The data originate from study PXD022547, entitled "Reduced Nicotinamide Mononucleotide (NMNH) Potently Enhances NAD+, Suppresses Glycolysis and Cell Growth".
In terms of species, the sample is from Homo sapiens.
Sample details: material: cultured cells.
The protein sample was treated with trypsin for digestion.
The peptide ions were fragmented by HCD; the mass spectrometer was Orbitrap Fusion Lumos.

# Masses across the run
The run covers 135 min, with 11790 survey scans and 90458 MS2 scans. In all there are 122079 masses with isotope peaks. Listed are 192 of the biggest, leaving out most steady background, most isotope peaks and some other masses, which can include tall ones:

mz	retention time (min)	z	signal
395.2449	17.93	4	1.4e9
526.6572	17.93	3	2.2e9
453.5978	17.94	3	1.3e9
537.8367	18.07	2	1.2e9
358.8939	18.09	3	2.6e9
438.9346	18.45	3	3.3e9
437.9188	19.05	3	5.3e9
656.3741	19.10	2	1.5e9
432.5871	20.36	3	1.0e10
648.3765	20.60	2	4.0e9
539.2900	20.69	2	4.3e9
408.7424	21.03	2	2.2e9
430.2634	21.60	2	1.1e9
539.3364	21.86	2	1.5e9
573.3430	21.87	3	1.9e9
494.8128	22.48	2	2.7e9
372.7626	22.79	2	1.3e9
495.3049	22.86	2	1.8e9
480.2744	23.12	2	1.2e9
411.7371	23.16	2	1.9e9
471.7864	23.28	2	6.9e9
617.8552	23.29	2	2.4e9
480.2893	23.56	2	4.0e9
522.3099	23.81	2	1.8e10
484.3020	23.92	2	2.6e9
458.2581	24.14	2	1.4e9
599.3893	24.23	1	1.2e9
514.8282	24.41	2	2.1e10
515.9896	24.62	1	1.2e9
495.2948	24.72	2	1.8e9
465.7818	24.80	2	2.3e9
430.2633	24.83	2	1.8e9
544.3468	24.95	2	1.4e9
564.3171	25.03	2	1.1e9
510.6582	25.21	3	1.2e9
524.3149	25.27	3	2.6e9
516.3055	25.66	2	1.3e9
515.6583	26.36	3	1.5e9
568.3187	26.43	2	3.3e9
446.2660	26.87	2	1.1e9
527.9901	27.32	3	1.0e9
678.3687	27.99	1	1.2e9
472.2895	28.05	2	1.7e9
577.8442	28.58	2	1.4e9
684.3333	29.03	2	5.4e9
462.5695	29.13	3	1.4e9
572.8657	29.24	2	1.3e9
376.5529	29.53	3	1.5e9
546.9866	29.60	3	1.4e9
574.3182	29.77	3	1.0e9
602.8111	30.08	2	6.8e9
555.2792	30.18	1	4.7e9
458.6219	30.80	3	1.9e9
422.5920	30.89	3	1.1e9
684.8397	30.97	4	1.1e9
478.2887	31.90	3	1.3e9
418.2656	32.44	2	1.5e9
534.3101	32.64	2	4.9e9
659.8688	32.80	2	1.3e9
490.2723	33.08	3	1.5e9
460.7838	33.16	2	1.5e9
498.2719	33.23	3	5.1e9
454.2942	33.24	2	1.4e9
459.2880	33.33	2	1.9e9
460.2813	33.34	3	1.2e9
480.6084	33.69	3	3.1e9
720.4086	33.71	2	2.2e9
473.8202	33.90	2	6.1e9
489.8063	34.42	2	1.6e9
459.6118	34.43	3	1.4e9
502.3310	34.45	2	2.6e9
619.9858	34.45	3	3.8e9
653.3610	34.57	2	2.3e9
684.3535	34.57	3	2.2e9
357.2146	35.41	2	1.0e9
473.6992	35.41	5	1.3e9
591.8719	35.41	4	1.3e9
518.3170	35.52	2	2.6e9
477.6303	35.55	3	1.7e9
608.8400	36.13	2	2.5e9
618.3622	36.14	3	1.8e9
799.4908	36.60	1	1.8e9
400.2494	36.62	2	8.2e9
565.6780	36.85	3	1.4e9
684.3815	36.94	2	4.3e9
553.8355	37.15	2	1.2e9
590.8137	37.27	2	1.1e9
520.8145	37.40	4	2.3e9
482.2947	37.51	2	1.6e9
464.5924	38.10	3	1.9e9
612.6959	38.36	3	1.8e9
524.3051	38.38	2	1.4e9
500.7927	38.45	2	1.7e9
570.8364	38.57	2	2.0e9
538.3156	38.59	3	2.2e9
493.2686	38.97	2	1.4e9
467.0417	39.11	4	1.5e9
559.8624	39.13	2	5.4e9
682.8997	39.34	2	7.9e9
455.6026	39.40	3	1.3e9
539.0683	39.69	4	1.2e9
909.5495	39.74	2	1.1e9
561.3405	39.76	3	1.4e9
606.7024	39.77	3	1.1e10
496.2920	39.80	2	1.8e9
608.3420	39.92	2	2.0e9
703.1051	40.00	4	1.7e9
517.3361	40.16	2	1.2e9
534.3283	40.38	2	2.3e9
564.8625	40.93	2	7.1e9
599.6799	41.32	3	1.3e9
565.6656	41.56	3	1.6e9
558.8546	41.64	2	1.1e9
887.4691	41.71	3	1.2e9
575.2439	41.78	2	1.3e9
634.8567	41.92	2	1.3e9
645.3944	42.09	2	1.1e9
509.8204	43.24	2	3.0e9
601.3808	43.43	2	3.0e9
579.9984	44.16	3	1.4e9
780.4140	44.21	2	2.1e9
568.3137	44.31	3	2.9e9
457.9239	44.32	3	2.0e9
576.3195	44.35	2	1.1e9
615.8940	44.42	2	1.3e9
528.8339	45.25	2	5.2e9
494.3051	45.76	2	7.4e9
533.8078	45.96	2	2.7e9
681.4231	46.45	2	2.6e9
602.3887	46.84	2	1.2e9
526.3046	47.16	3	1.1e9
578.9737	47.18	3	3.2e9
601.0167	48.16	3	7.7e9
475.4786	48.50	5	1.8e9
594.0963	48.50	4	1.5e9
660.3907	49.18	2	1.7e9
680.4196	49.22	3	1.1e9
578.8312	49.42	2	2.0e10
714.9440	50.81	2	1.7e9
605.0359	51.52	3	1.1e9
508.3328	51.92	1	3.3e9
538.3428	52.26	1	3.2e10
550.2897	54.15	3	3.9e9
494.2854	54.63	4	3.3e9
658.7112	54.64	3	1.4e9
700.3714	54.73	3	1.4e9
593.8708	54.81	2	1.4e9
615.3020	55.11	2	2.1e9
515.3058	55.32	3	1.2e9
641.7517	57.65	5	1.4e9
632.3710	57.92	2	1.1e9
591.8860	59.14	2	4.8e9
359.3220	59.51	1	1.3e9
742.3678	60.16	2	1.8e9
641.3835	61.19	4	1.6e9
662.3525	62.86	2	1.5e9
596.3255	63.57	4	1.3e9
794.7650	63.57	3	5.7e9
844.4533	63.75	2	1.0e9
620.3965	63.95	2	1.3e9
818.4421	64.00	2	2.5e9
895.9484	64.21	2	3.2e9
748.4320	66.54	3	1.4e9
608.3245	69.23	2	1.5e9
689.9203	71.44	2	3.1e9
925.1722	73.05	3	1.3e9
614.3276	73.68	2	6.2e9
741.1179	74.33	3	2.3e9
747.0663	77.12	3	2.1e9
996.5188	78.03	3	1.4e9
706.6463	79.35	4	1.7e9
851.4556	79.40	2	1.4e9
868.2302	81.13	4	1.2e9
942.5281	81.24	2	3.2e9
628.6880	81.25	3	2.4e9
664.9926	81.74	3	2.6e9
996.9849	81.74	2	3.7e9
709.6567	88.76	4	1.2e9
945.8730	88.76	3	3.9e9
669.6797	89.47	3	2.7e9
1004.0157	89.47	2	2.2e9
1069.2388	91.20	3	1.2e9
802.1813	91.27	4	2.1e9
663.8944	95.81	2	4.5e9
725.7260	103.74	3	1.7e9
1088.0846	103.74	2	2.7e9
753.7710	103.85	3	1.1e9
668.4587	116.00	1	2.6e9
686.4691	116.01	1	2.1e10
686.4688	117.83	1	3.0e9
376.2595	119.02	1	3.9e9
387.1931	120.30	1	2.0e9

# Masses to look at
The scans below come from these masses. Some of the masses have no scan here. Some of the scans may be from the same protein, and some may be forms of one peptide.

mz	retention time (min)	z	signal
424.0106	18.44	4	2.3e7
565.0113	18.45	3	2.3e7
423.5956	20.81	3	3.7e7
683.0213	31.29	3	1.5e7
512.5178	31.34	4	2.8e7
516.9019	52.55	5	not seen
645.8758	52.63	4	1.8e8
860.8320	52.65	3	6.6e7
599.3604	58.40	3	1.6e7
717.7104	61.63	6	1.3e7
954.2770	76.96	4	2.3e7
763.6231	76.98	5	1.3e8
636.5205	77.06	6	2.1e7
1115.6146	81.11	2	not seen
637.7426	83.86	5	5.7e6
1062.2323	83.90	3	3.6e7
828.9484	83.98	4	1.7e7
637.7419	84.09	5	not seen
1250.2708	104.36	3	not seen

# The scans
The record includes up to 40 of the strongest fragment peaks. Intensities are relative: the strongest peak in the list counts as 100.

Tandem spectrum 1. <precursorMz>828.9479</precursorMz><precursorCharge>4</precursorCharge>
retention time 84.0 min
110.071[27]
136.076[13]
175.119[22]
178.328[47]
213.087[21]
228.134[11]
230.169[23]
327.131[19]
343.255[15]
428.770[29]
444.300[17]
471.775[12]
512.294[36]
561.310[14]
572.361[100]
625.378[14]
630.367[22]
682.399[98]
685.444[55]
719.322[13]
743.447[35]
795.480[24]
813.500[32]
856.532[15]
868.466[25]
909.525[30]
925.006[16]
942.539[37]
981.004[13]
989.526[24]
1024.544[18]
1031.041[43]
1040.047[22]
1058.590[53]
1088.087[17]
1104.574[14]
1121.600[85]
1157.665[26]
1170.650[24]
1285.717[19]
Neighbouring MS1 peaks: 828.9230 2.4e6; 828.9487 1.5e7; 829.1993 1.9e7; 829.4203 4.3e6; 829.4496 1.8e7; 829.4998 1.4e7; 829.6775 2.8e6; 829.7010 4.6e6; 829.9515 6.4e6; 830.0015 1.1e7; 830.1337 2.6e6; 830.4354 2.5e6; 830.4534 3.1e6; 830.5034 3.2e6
Assignments:
ion	m/z
immonium H	110.071
y1	175.119
internal PD	213.087
y6³⁺	228.134
intact tag	230.169
internal PDN	327.131
b1	343.255
b2	444.300
y4	512.294
y10²⁺	561.310
b3	572.361
y5	625.378
y6	682.399
b4	685.444
y7	795.480
b5	813.500
b13²⁺	868.466
y8	909.525
b14²⁺	925.006
b6	942.539
b15-NH3²⁺	981.004
b15²⁺	989.526
y9	1024.544
b16-H2O²⁺	1031.041
b16²⁺	1040.047
b17-NH3²⁺	1088.087
y10-NH3	1104.574
y10	1121.600
b8	1170.650
Match: (tmt)-LTQLQELDLSNNHLETLPDNLGLSHLR
Assignment confidence: 99%
Other contenders: none

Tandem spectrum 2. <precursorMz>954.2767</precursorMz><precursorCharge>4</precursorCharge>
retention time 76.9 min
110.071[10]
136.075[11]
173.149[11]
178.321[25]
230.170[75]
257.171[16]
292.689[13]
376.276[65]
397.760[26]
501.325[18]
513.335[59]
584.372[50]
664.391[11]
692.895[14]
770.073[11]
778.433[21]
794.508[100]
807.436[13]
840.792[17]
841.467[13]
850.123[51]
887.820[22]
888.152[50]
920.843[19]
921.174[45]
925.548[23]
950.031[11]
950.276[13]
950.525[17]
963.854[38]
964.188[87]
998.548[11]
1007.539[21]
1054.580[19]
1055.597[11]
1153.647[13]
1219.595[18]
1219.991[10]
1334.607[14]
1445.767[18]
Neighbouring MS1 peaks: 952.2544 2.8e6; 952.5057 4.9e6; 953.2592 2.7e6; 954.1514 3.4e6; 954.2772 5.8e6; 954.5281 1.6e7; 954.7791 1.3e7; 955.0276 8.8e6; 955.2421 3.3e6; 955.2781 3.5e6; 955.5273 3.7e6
Assignments:
ion	m/z
immonium H	110.071
immonium Y	136.075
intact tag	230.170
y2²⁺	257.171
y3²⁺	292.689
y1	376.276
y5²⁺	397.760
b3	501.325
y2	513.335
y3	584.372
b4	664.391
b5	778.433
y5	794.508
b14³⁺	807.436
b15³⁺	850.123
b16³⁺	887.820
b16³⁺ 13C	888.152
b17³⁺	920.843
b17³⁺ 13C	921.174
y6	925.548
precursor-NH3⁴⁺	950.031
precursor-NH3⁴⁺ 13C	950.276
precursor-NH3⁴⁺ 13C2	950.525
b18³⁺	963.854
b18³⁺ 13C	964.188
b19³⁺	1007.539
y7	1054.580
y8	1153.647
b8	1219.595
b9	1334.607
Match: (tmt)-TGLYNYYDDEK(tmt)EK(tmt)LQIVEMPLAHK(tmt)
Assignment confidence: 99%
Other contenders: none

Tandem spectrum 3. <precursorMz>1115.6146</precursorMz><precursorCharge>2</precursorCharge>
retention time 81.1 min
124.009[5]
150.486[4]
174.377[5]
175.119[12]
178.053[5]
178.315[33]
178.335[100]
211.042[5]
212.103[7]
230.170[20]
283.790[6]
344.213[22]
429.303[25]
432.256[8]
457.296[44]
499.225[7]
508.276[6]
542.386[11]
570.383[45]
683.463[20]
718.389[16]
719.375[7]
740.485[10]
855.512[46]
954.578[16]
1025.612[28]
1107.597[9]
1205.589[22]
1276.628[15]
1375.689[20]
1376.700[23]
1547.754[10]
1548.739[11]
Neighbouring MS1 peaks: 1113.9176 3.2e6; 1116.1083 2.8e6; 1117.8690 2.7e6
Assignments:
ion	m/z
y1	175.119
internal PN	212.103
intact tag	230.170
b2	344.213
a3	429.303
y4	432.256
b3	457.296
a4	542.386
b4	570.383
b5	683.463
y7	718.389
b6	740.485
b7	855.512
b8	954.578
b9	1025.612
y11	1205.589
y12	1276.628
y13	1375.689
y13 13C	1376.700
y15	1547.754
Match: (tmt)-GGLLLGDVAPNFEANTTVGR
Assignment confidence: 90%
Other contenders: none

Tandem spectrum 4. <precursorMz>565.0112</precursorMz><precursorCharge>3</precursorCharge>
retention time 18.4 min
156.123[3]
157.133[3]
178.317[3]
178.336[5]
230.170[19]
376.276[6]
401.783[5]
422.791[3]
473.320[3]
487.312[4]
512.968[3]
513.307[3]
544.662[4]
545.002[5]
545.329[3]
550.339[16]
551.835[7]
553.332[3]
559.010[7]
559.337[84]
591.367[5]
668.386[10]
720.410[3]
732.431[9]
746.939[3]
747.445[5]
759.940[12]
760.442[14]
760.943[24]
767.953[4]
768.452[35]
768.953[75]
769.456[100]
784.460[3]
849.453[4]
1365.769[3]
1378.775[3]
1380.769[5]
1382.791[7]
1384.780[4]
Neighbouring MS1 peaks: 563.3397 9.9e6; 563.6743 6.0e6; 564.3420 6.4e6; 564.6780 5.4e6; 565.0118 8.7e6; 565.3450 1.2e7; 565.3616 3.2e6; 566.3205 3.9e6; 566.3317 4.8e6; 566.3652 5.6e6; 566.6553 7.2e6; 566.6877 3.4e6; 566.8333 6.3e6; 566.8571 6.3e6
Assignments:
ion	m/z
intact tag	230.170
y1	376.276
b3²⁺	422.791
b4²⁺	487.312
b5²⁺	551.835
precursor-H2O³⁺	559.010
precursor-NH3³⁺	559.337
y3	591.367
y4	720.410
y5	849.453
Match: (tmt)-K(tmt)TREENTK(tmt)
Assignment confidence: 99%
Other contenders: none

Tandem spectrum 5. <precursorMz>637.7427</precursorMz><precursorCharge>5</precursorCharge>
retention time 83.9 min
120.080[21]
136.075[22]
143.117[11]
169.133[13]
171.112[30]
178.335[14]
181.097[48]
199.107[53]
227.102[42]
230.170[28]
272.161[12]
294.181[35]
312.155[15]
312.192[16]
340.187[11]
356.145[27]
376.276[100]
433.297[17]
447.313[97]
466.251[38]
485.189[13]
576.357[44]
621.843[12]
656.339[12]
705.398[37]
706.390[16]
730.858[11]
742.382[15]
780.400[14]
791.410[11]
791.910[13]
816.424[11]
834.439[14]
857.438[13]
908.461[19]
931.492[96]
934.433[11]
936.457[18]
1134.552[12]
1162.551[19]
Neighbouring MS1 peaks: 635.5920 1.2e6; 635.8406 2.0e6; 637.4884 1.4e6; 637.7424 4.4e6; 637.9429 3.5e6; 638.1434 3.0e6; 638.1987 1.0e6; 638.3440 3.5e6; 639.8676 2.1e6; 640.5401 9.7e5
Assignments:
ion	m/z
a2	143.117
b2	171.112
internal TP-H2O	181.097
internal TP	199.107
internal PE	227.102
intact tag	230.170
b3	272.161
internal LPT-H2O	294.181
internal PVD	312.155
internal LPT	312.192
internal IPE	340.187
internal PEE	356.145
y1	376.276
y2	447.313
y6²⁺	466.251
internal PEEE	485.189
y3	576.357
y9²⁺	621.843
y4	705.398
b13-H2O²⁺	791.410
b13-H2O²⁺ 13C	791.910
y5-H2O	816.424
y5	834.439
y6	931.492
Match: VATPVDWK(tmt)DGDSVMVLPTIPEEEAK(tmt)
Assignment confidence: 90%
Other contenders: none

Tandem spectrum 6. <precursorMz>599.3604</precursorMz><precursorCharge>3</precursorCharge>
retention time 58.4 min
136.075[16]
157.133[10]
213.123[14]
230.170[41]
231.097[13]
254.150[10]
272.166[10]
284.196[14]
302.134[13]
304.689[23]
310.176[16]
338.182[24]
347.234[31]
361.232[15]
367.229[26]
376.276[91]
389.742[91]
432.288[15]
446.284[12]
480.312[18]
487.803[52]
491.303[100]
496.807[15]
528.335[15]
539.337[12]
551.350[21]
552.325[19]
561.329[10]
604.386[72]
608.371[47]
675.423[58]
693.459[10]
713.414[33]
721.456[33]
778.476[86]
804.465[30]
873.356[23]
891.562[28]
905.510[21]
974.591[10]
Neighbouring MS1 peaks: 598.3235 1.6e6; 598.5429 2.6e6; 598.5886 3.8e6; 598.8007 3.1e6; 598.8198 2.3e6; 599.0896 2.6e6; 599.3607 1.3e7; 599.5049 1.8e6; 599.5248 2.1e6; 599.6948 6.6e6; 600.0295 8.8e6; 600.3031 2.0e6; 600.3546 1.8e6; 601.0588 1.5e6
Assignments:
ion	m/z
intact tag	230.170
internal TE	231.097
internal LGL	284.196
internal TEA	302.134
b4²⁺	304.689
b5²⁺	361.232
b1	367.229
y1	376.276
b6²⁺	389.742
b7²⁺	446.284
b2	480.312
b8-H2O²⁺	487.803
y2	491.303
b8²⁺	496.807
b3	551.350
b9-H2O²⁺	552.325
b9²⁺	561.329
y3	604.386
b4	608.371
y4	675.423
a5	693.459
b5	721.456
b6	778.476
y5	804.465
b7	891.562
y6	905.510
b8-H2O	974.591
Match: (tmt)-HLAGLGLTEAIDK(tmt)
Assignment confidence: 99%
Other contenders: none

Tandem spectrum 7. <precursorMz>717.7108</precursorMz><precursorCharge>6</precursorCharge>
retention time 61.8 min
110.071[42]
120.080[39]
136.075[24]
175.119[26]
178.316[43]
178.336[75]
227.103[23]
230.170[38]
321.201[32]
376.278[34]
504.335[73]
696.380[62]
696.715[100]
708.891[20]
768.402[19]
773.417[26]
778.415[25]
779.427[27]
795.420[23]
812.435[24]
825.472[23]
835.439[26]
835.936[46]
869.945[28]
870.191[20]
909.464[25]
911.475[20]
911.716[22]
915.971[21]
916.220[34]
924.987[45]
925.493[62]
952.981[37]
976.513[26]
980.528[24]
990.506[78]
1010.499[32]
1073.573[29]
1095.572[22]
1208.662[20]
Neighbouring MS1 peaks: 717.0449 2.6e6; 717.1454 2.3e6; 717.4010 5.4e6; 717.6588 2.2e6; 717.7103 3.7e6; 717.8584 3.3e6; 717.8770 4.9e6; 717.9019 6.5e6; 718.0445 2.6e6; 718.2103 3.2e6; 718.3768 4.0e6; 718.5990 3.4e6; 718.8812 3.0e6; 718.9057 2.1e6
Assignments:
ion	m/z
immonium H	110.071
immonium F	120.080
immonium Y	136.075
intact tag	230.170
y4²⁺	321.201
y1	376.278
y3	504.335
y15³⁺	696.380
y15³⁺ 13C	696.715
b6	773.417
b13²⁺	812.435
y6	825.472
b16²⁺	924.987
b16²⁺ 13C	925.493
b17²⁺	990.506
Match: (tmt)-MVAGANFYIVGRDPAGMPHPETGK(tmt)DLYEPSHGAK(tmt) isolated at M+1
Assignment confidence: 90%
Other contenders: none

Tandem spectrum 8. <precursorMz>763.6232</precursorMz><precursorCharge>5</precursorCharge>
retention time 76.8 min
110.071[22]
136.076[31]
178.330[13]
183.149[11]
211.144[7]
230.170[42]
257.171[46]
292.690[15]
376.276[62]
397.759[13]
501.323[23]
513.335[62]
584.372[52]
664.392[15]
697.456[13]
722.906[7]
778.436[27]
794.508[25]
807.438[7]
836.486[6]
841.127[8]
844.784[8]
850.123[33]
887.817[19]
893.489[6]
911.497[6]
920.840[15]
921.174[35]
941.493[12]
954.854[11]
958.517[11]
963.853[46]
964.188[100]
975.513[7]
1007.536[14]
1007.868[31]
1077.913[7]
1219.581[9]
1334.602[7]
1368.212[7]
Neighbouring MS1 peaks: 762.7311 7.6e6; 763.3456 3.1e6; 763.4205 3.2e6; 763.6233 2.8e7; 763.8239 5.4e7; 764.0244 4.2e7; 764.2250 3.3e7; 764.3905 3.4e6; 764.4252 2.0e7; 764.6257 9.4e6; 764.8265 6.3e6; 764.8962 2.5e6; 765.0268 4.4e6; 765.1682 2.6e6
The same neutral mass as scan 2, in a different charge state and at about the same time. The peaks in common include that scan's b19³⁺, y1, y2, y2²⁺, y3, y3²⁺, y5 and y5²⁺.
Assignments:
ion	m/z
immonium H	110.071
immonium Y	136.076
internal PL-CO	183.149
internal PL	211.144
intact tag	230.170
y2²⁺	257.171
y3²⁺	292.690
y1	376.276
y5²⁺	397.759
b3	501.323
y2	513.335
y3	584.372
b4	664.392
y4	697.456
b5	778.436
y5	794.508
b14³⁺	807.438
b15³⁺	850.123
b16³⁺	887.817
b17³⁺	920.840
b17³⁺ 13C	921.174
b6	941.493
b18³⁺	963.853
b18³⁺ 13C	964.188
b19³⁺	1007.536
b19³⁺ 13C	1007.868
b8	1219.581
b9	1334.602
Match: (tmt)-TGLYNYYDDEK(tmt)EK(tmt)LQIVEMPLAHK(tmt)
Assignment confidence: 99%
Other contenders: none

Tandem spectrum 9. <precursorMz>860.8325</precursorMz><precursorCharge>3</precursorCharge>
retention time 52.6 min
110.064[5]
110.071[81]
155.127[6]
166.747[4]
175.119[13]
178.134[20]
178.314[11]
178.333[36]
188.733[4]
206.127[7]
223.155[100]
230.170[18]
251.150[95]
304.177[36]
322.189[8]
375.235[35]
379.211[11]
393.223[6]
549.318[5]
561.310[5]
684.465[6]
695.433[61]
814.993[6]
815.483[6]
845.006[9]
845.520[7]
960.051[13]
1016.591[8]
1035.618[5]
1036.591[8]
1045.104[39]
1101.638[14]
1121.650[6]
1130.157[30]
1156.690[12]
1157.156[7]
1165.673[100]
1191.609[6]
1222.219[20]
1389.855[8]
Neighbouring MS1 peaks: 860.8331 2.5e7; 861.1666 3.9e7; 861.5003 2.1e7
Assignments:
ion	m/z
immonium H	110.071
y1	175.119
a2	223.155
intact tag	230.170
b2	251.150
b3-H2O	304.177
b3	322.189
y3	375.235
b4	379.211
b6	549.318
y8²⁺	695.433
y11²⁺	845.006
y13²⁺	960.051
y14²⁺	1016.591
y15-NH3²⁺	1036.591
y15²⁺	1045.104
y16²⁺	1101.638
y17-NH3²⁺	1121.650
y17²⁺	1130.157
y18-NH3²⁺	1157.156
y18²⁺	1165.673
y19²⁺	1222.219
y8	1389.855
Match: HLAGLGLTEAIDK(tmt)NK(tmt)ADLSR
Assignment confidence: 99%
Other contenders: none

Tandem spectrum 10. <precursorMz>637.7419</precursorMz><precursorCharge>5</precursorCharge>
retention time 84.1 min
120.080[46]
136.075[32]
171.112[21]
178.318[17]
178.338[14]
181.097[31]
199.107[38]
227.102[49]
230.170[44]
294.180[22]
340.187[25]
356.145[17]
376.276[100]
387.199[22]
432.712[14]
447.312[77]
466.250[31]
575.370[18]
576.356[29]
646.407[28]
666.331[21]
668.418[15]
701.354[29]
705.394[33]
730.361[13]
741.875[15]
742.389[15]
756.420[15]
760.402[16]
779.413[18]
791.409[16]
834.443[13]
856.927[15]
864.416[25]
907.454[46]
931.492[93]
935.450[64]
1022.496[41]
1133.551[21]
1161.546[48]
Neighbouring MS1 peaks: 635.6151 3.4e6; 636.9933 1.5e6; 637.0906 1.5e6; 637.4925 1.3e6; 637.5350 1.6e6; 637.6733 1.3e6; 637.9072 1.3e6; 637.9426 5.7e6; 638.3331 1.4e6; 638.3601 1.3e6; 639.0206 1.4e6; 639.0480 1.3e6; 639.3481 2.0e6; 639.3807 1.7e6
Same precursor as scan 5 and at about the same time. Shared peaks include that scan's b2, y1, y2, y3, y4, y5, y6 and y6²⁺.
Assignments:
ion	m/z
b2	171.112
intact tag	230.170
internal IPE	340.187
internal PEE	356.145
y1	376.276
y2	447.312
y6²⁺	466.250
y3	576.356
y4	705.394
b12-H2O²⁺	741.875
b13-H2O²⁺	791.409
y5	834.443
b14-H2O²⁺	856.927
y6	931.492
Match: VATPVDWK(tmt)DGDSVMVLPTIPEEEAK(tmt)
Assignment confidence: 90%
Other contenders: none

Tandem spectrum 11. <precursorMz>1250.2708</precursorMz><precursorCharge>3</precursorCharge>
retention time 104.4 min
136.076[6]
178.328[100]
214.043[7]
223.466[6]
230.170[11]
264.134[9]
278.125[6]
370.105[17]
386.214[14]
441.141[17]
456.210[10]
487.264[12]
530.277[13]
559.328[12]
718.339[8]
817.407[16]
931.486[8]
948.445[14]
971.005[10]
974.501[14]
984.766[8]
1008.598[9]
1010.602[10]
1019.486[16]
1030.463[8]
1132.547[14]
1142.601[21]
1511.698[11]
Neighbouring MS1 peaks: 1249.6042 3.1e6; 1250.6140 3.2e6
Assignments:
ion	m/z
immonium Y	136.076
intact tag	230.170
y3	386.214
y4	487.264
b3	530.277
b5	718.339
b6	817.407
b7	948.445
y8	974.501
b8	1019.486
y10	1142.601
b12	1511.698
Match: (tmt)-NADMGVMALTYDPTTALQN(deam)GFYPAPYNITPNR isolated at M+2
Assignment confidence: 80%
Other contenders: (tmt)-NADMGVMALTYDPTTALQ(deam)NGFYPAPYNITPNR isolated at M+2 (prob. 5%)

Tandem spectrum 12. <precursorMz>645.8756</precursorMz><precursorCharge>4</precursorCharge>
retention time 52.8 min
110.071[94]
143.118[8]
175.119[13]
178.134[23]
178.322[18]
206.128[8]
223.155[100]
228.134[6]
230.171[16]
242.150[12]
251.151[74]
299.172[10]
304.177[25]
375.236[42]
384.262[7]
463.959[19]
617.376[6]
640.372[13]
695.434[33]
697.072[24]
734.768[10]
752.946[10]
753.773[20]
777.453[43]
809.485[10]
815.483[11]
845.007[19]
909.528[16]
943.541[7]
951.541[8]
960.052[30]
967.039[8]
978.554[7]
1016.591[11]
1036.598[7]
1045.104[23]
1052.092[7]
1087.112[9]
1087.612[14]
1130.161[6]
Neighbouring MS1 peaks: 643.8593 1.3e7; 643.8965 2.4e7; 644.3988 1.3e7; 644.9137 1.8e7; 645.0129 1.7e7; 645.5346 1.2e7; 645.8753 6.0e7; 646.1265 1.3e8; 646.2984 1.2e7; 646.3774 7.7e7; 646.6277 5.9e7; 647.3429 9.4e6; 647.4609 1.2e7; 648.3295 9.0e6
Same neutral mass as scan 9, at another charge and at about the same time. The peaks in common include that scan's y1, y3, y8²⁺, y11²⁺, y13²⁺, y14²⁺, y15²⁺ and y17²⁺.
Assignments:
ion	m/z
immonium H	110.071
y1	175.119
a2	223.155
internal GLG	228.134
intact tag	230.171
internal LAG	242.150
b2	251.151
internal AGLG	299.172
b3-H2O	304.177
y3	375.236
y8³⁺	463.959
y13³⁺	640.372
y8²⁺	695.434
y15³⁺	697.072
y16³⁺	734.768
y9²⁺	752.946
y17³⁺	753.773
y18³⁺	777.453
y10²⁺	809.485
y11²⁺	845.007
y12²⁺	909.528
y13-NH3²⁺	951.541
y13²⁺	960.052
y14²⁺	1016.591
y15-NH3²⁺	1036.598
y15²⁺	1045.104
y17²⁺	1130.161
Match: HLAGLGLTEAIDK(tmt)NK(tmt)ADLSR
Assignment confidence: 99%
Other contenders: none

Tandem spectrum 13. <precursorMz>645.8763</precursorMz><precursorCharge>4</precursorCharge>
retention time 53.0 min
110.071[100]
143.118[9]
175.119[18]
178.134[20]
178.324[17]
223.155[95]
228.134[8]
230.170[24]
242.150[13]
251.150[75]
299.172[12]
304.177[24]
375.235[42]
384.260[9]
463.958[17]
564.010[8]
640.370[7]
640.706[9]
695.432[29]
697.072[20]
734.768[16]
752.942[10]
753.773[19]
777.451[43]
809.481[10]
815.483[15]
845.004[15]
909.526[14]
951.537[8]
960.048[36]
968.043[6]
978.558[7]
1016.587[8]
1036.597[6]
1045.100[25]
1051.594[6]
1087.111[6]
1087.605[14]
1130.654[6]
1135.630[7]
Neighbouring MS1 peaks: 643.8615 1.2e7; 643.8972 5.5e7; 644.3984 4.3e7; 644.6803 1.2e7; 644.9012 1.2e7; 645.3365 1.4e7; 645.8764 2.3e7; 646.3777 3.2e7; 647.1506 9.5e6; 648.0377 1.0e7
Same neutral mass as scan 9, in a different charge state and at about the same time. The peaks in common include scan 9's b2, y1, y3, y8²⁺, y11²⁺, y13²⁺, y14²⁺ and y15²⁺.
Assignments:
ion	m/z
immonium H	110.071
y1	175.119
a2	223.155
internal GLG	228.134
intact tag	230.170
internal LAG	242.150
b2	251.150
internal AGLG	299.172
b3-H2O	304.177
y3	375.235
y8³⁺	463.958
y13³⁺	640.370
y13³⁺ 13C	640.706
y8²⁺	695.432
y15³⁺	697.072
y16³⁺	734.768
y9²⁺	752.942
y17³⁺	753.773
y18³⁺	777.451
y10²⁺	809.481
y11²⁺	845.004
y12²⁺	909.526
y13-NH3²⁺	951.537
y13²⁺	960.048
y14²⁺	1016.587
y15-NH3²⁺	1036.597
y15²⁺	1045.100
Match: HLAGLGLTEAIDK(tmt)NK(tmt)ADLSR
Assignment confidence: 99%
Other contenders: none

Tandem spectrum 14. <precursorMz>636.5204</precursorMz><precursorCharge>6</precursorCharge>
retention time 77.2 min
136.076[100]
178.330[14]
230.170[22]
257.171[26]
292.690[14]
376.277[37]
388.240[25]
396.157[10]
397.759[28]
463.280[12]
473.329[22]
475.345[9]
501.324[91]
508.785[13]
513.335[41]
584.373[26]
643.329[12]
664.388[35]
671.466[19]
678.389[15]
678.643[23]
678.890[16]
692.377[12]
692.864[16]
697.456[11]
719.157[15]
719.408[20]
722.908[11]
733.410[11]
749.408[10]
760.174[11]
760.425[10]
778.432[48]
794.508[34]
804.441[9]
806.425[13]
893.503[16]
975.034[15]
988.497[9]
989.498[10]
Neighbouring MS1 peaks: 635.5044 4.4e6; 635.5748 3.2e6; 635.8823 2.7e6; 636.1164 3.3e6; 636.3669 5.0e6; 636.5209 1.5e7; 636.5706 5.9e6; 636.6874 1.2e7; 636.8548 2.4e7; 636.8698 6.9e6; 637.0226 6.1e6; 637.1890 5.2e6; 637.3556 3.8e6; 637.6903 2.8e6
The same neutral mass as scan 8, in a different charge state and at about the same time. The peaks in common include scan 8's y1, y2, y2²⁺, y3, y3²⁺, y4, y5 and y5²⁺.
Assignments:
ion	m/z
immonium Y	136.076
intact tag	230.170
y2²⁺	257.171
y3²⁺	292.690
y1	376.277
b2	388.240
y5²⁺	397.759
y6²⁺	463.280
a3	473.329
b3	501.324
y2	513.335
y3	584.373
b4	664.388
y4	697.456
b5-H2O	760.425
b5	778.432
y5	794.508
Match: (tmt)-TGLYNYYDDEK(tmt)EK(tmt)LQIVEMPLAHK(tmt)
Assignment confidence: 90%
Other contenders: none

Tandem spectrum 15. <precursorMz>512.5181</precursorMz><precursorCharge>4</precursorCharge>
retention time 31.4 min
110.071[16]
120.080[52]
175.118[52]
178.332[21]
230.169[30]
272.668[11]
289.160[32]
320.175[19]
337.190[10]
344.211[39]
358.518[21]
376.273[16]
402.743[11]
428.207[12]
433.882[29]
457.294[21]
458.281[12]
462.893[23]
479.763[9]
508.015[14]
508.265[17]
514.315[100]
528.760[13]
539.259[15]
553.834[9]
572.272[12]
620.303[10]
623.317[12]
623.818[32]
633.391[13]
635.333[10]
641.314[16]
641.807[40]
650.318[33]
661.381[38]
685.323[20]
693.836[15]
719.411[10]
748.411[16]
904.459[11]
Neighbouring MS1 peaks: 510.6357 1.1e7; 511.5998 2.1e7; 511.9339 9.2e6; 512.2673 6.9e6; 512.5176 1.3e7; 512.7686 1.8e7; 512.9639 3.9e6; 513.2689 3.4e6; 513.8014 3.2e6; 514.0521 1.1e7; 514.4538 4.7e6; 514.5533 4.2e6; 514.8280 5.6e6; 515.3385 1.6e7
Assignments:
ion	m/z
immonium F	120.080
y1	175.118
intact tag	230.169
y4²⁺	272.668
y7³⁺	320.175
y5²⁺	337.190
b1	344.211
y8³⁺	358.518
y10³⁺	433.882
b2	457.294
y11³⁺	462.893
y7²⁺	479.763
precursor-H2O⁴⁺	508.015
precursor-H2O⁴⁺ 13C	508.265
b3	514.315
y8-NH3²⁺	528.760
b9²⁺	623.317
a4	633.391
y10-H2O²⁺	641.314
y10-NH3²⁺	641.807
y10²⁺	650.318
b4	661.381
y11-NH3²⁺	685.323
y11²⁺	693.836
b5	748.411
Match: (tmt)-NLGFSPEDREENVRR
Assignment confidence: 99%
Other contenders: none

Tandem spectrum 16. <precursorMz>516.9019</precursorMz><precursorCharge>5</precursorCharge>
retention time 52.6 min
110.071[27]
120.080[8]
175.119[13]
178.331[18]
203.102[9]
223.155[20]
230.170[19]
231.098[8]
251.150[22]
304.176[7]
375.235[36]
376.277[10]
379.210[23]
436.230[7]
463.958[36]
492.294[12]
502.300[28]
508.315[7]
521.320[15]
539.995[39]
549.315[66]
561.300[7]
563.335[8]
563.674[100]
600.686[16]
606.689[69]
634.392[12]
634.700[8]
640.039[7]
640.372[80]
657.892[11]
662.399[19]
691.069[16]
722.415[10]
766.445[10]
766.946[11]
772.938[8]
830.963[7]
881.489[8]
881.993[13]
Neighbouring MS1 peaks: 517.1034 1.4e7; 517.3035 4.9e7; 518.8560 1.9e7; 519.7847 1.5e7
The same neutral mass as scan 12, at another charge and at about the same time. Recurring here: that scan's b2, y1, y3, y8³⁺ and y13³⁺.
Assignments:
ion	m/z
immonium H	110.071
y1	175.119
internal TE-CO	203.102
a2	223.155
intact tag	230.170
internal TE	231.098
b2	251.150
b3-H2O	304.176
y3	375.235
b4	379.210
y8³⁺	463.958
b5	492.294
y9³⁺	502.300
a6	521.320
y10³⁺	539.995
b6	549.315
y5	561.300
y11³⁺	563.674
y12³⁺	606.689
y13³⁺	640.372
b7	662.399
b13-NH3²⁺	766.445
b13-NH3²⁺ 13C	766.946
Match: HLAGLGLTEAIDK(tmt)NK(tmt)ADLSR
Assignment confidence: 99%
Other contenders: none

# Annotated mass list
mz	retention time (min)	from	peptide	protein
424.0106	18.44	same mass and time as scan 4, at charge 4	(tmt)-K(tmt)TREENTK(tmt)	RPAP3
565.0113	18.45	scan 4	(tmt)-K(tmt)TREENTK(tmt)	RPAP3
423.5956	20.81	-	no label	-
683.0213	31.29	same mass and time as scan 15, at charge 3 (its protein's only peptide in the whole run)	(tmt)-NLGFSPEDREENVRR	PAPSS1 (rests on one peptide)
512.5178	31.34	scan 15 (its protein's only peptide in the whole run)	(tmt)-NLGFSPEDREENVRR	PAPSS1 (rests on one peptide)
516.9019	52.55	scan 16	HLAGLGLTEAIDK(tmt)NK(tmt)ADLSR	SERPINH1
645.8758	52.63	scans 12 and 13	HLAGLGLTEAIDK(tmt)NK(tmt)ADLSR	SERPINH1
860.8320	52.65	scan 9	HLAGLGLTEAIDK(tmt)NK(tmt)ADLSR	SERPINH1
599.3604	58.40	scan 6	(tmt)-HLAGLGLTEAIDK(tmt)	SERPINH1
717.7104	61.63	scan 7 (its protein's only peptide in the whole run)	(tmt)-MVAGANFYIVGRDPAGMPHPETGK(tmt)DLYEPSHGAK(tmt) isolated at M+1	PAPSS1 (rests on one peptide)
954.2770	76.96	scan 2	(tmt)-TGLYNYYDDEK(tmt)EK(tmt)LQIVEMPLAHK(tmt)	SERPINH1
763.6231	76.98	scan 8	(tmt)-TGLYNYYDDEK(tmt)EK(tmt)LQIVEMPLAHK(tmt)	SERPINH1
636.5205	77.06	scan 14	(tmt)-TGLYNYYDDEK(tmt)EK(tmt)LQIVEMPLAHK(tmt)	SERPINH1
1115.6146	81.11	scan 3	(tmt)-GGLLLGDVAPNFEANTTVGR	PRDX6
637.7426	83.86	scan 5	VATPVDWK(tmt)DGDSVMVLPTIPEEEAK(tmt)	PRDX6
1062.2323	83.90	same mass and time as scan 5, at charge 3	VATPVDWK(tmt)DGDSVMVLPTIPEEEAK(tmt)	PRDX6
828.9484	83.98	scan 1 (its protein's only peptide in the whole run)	(tmt)-LTQLQELDLSNNHLETLPDNLGLSHLR	LRWD1 (rests on one peptide)
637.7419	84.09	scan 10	VATPVDWK(tmt)DGDSVMVLPTIPEEEAK(tmt)	PRDX6
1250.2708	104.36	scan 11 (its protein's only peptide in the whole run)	(tmt)-NADMGVMALTYDPTTALQN(deam)GFYPAPYNITPNR isolated at M+2 (uncertain)	RBMS2 (rests on one peptide)

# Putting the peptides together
- Scans 2, 6, 8, 9, 12, 13, 14 and 16: 3 peptides of Serpin H1 (SERPINH1, P50454). These scans cover residues 240-263 and 320-339 of its 418 residues.
- Scans 3, 5 and 10: 2 peptides of Peroxiredoxin-6 (PRDX6, P30041). These scans cover residues 3-22 and 175-199 of its 224 residues.
- Scans 7 and 15: 2 peptides of Bifunctional 3'-phosphoadenosine 5'-phosphosulfate synthase 1 (PAPSS1, O43252). These scans cover residues 98-112 and 511-544 of its 624 residues.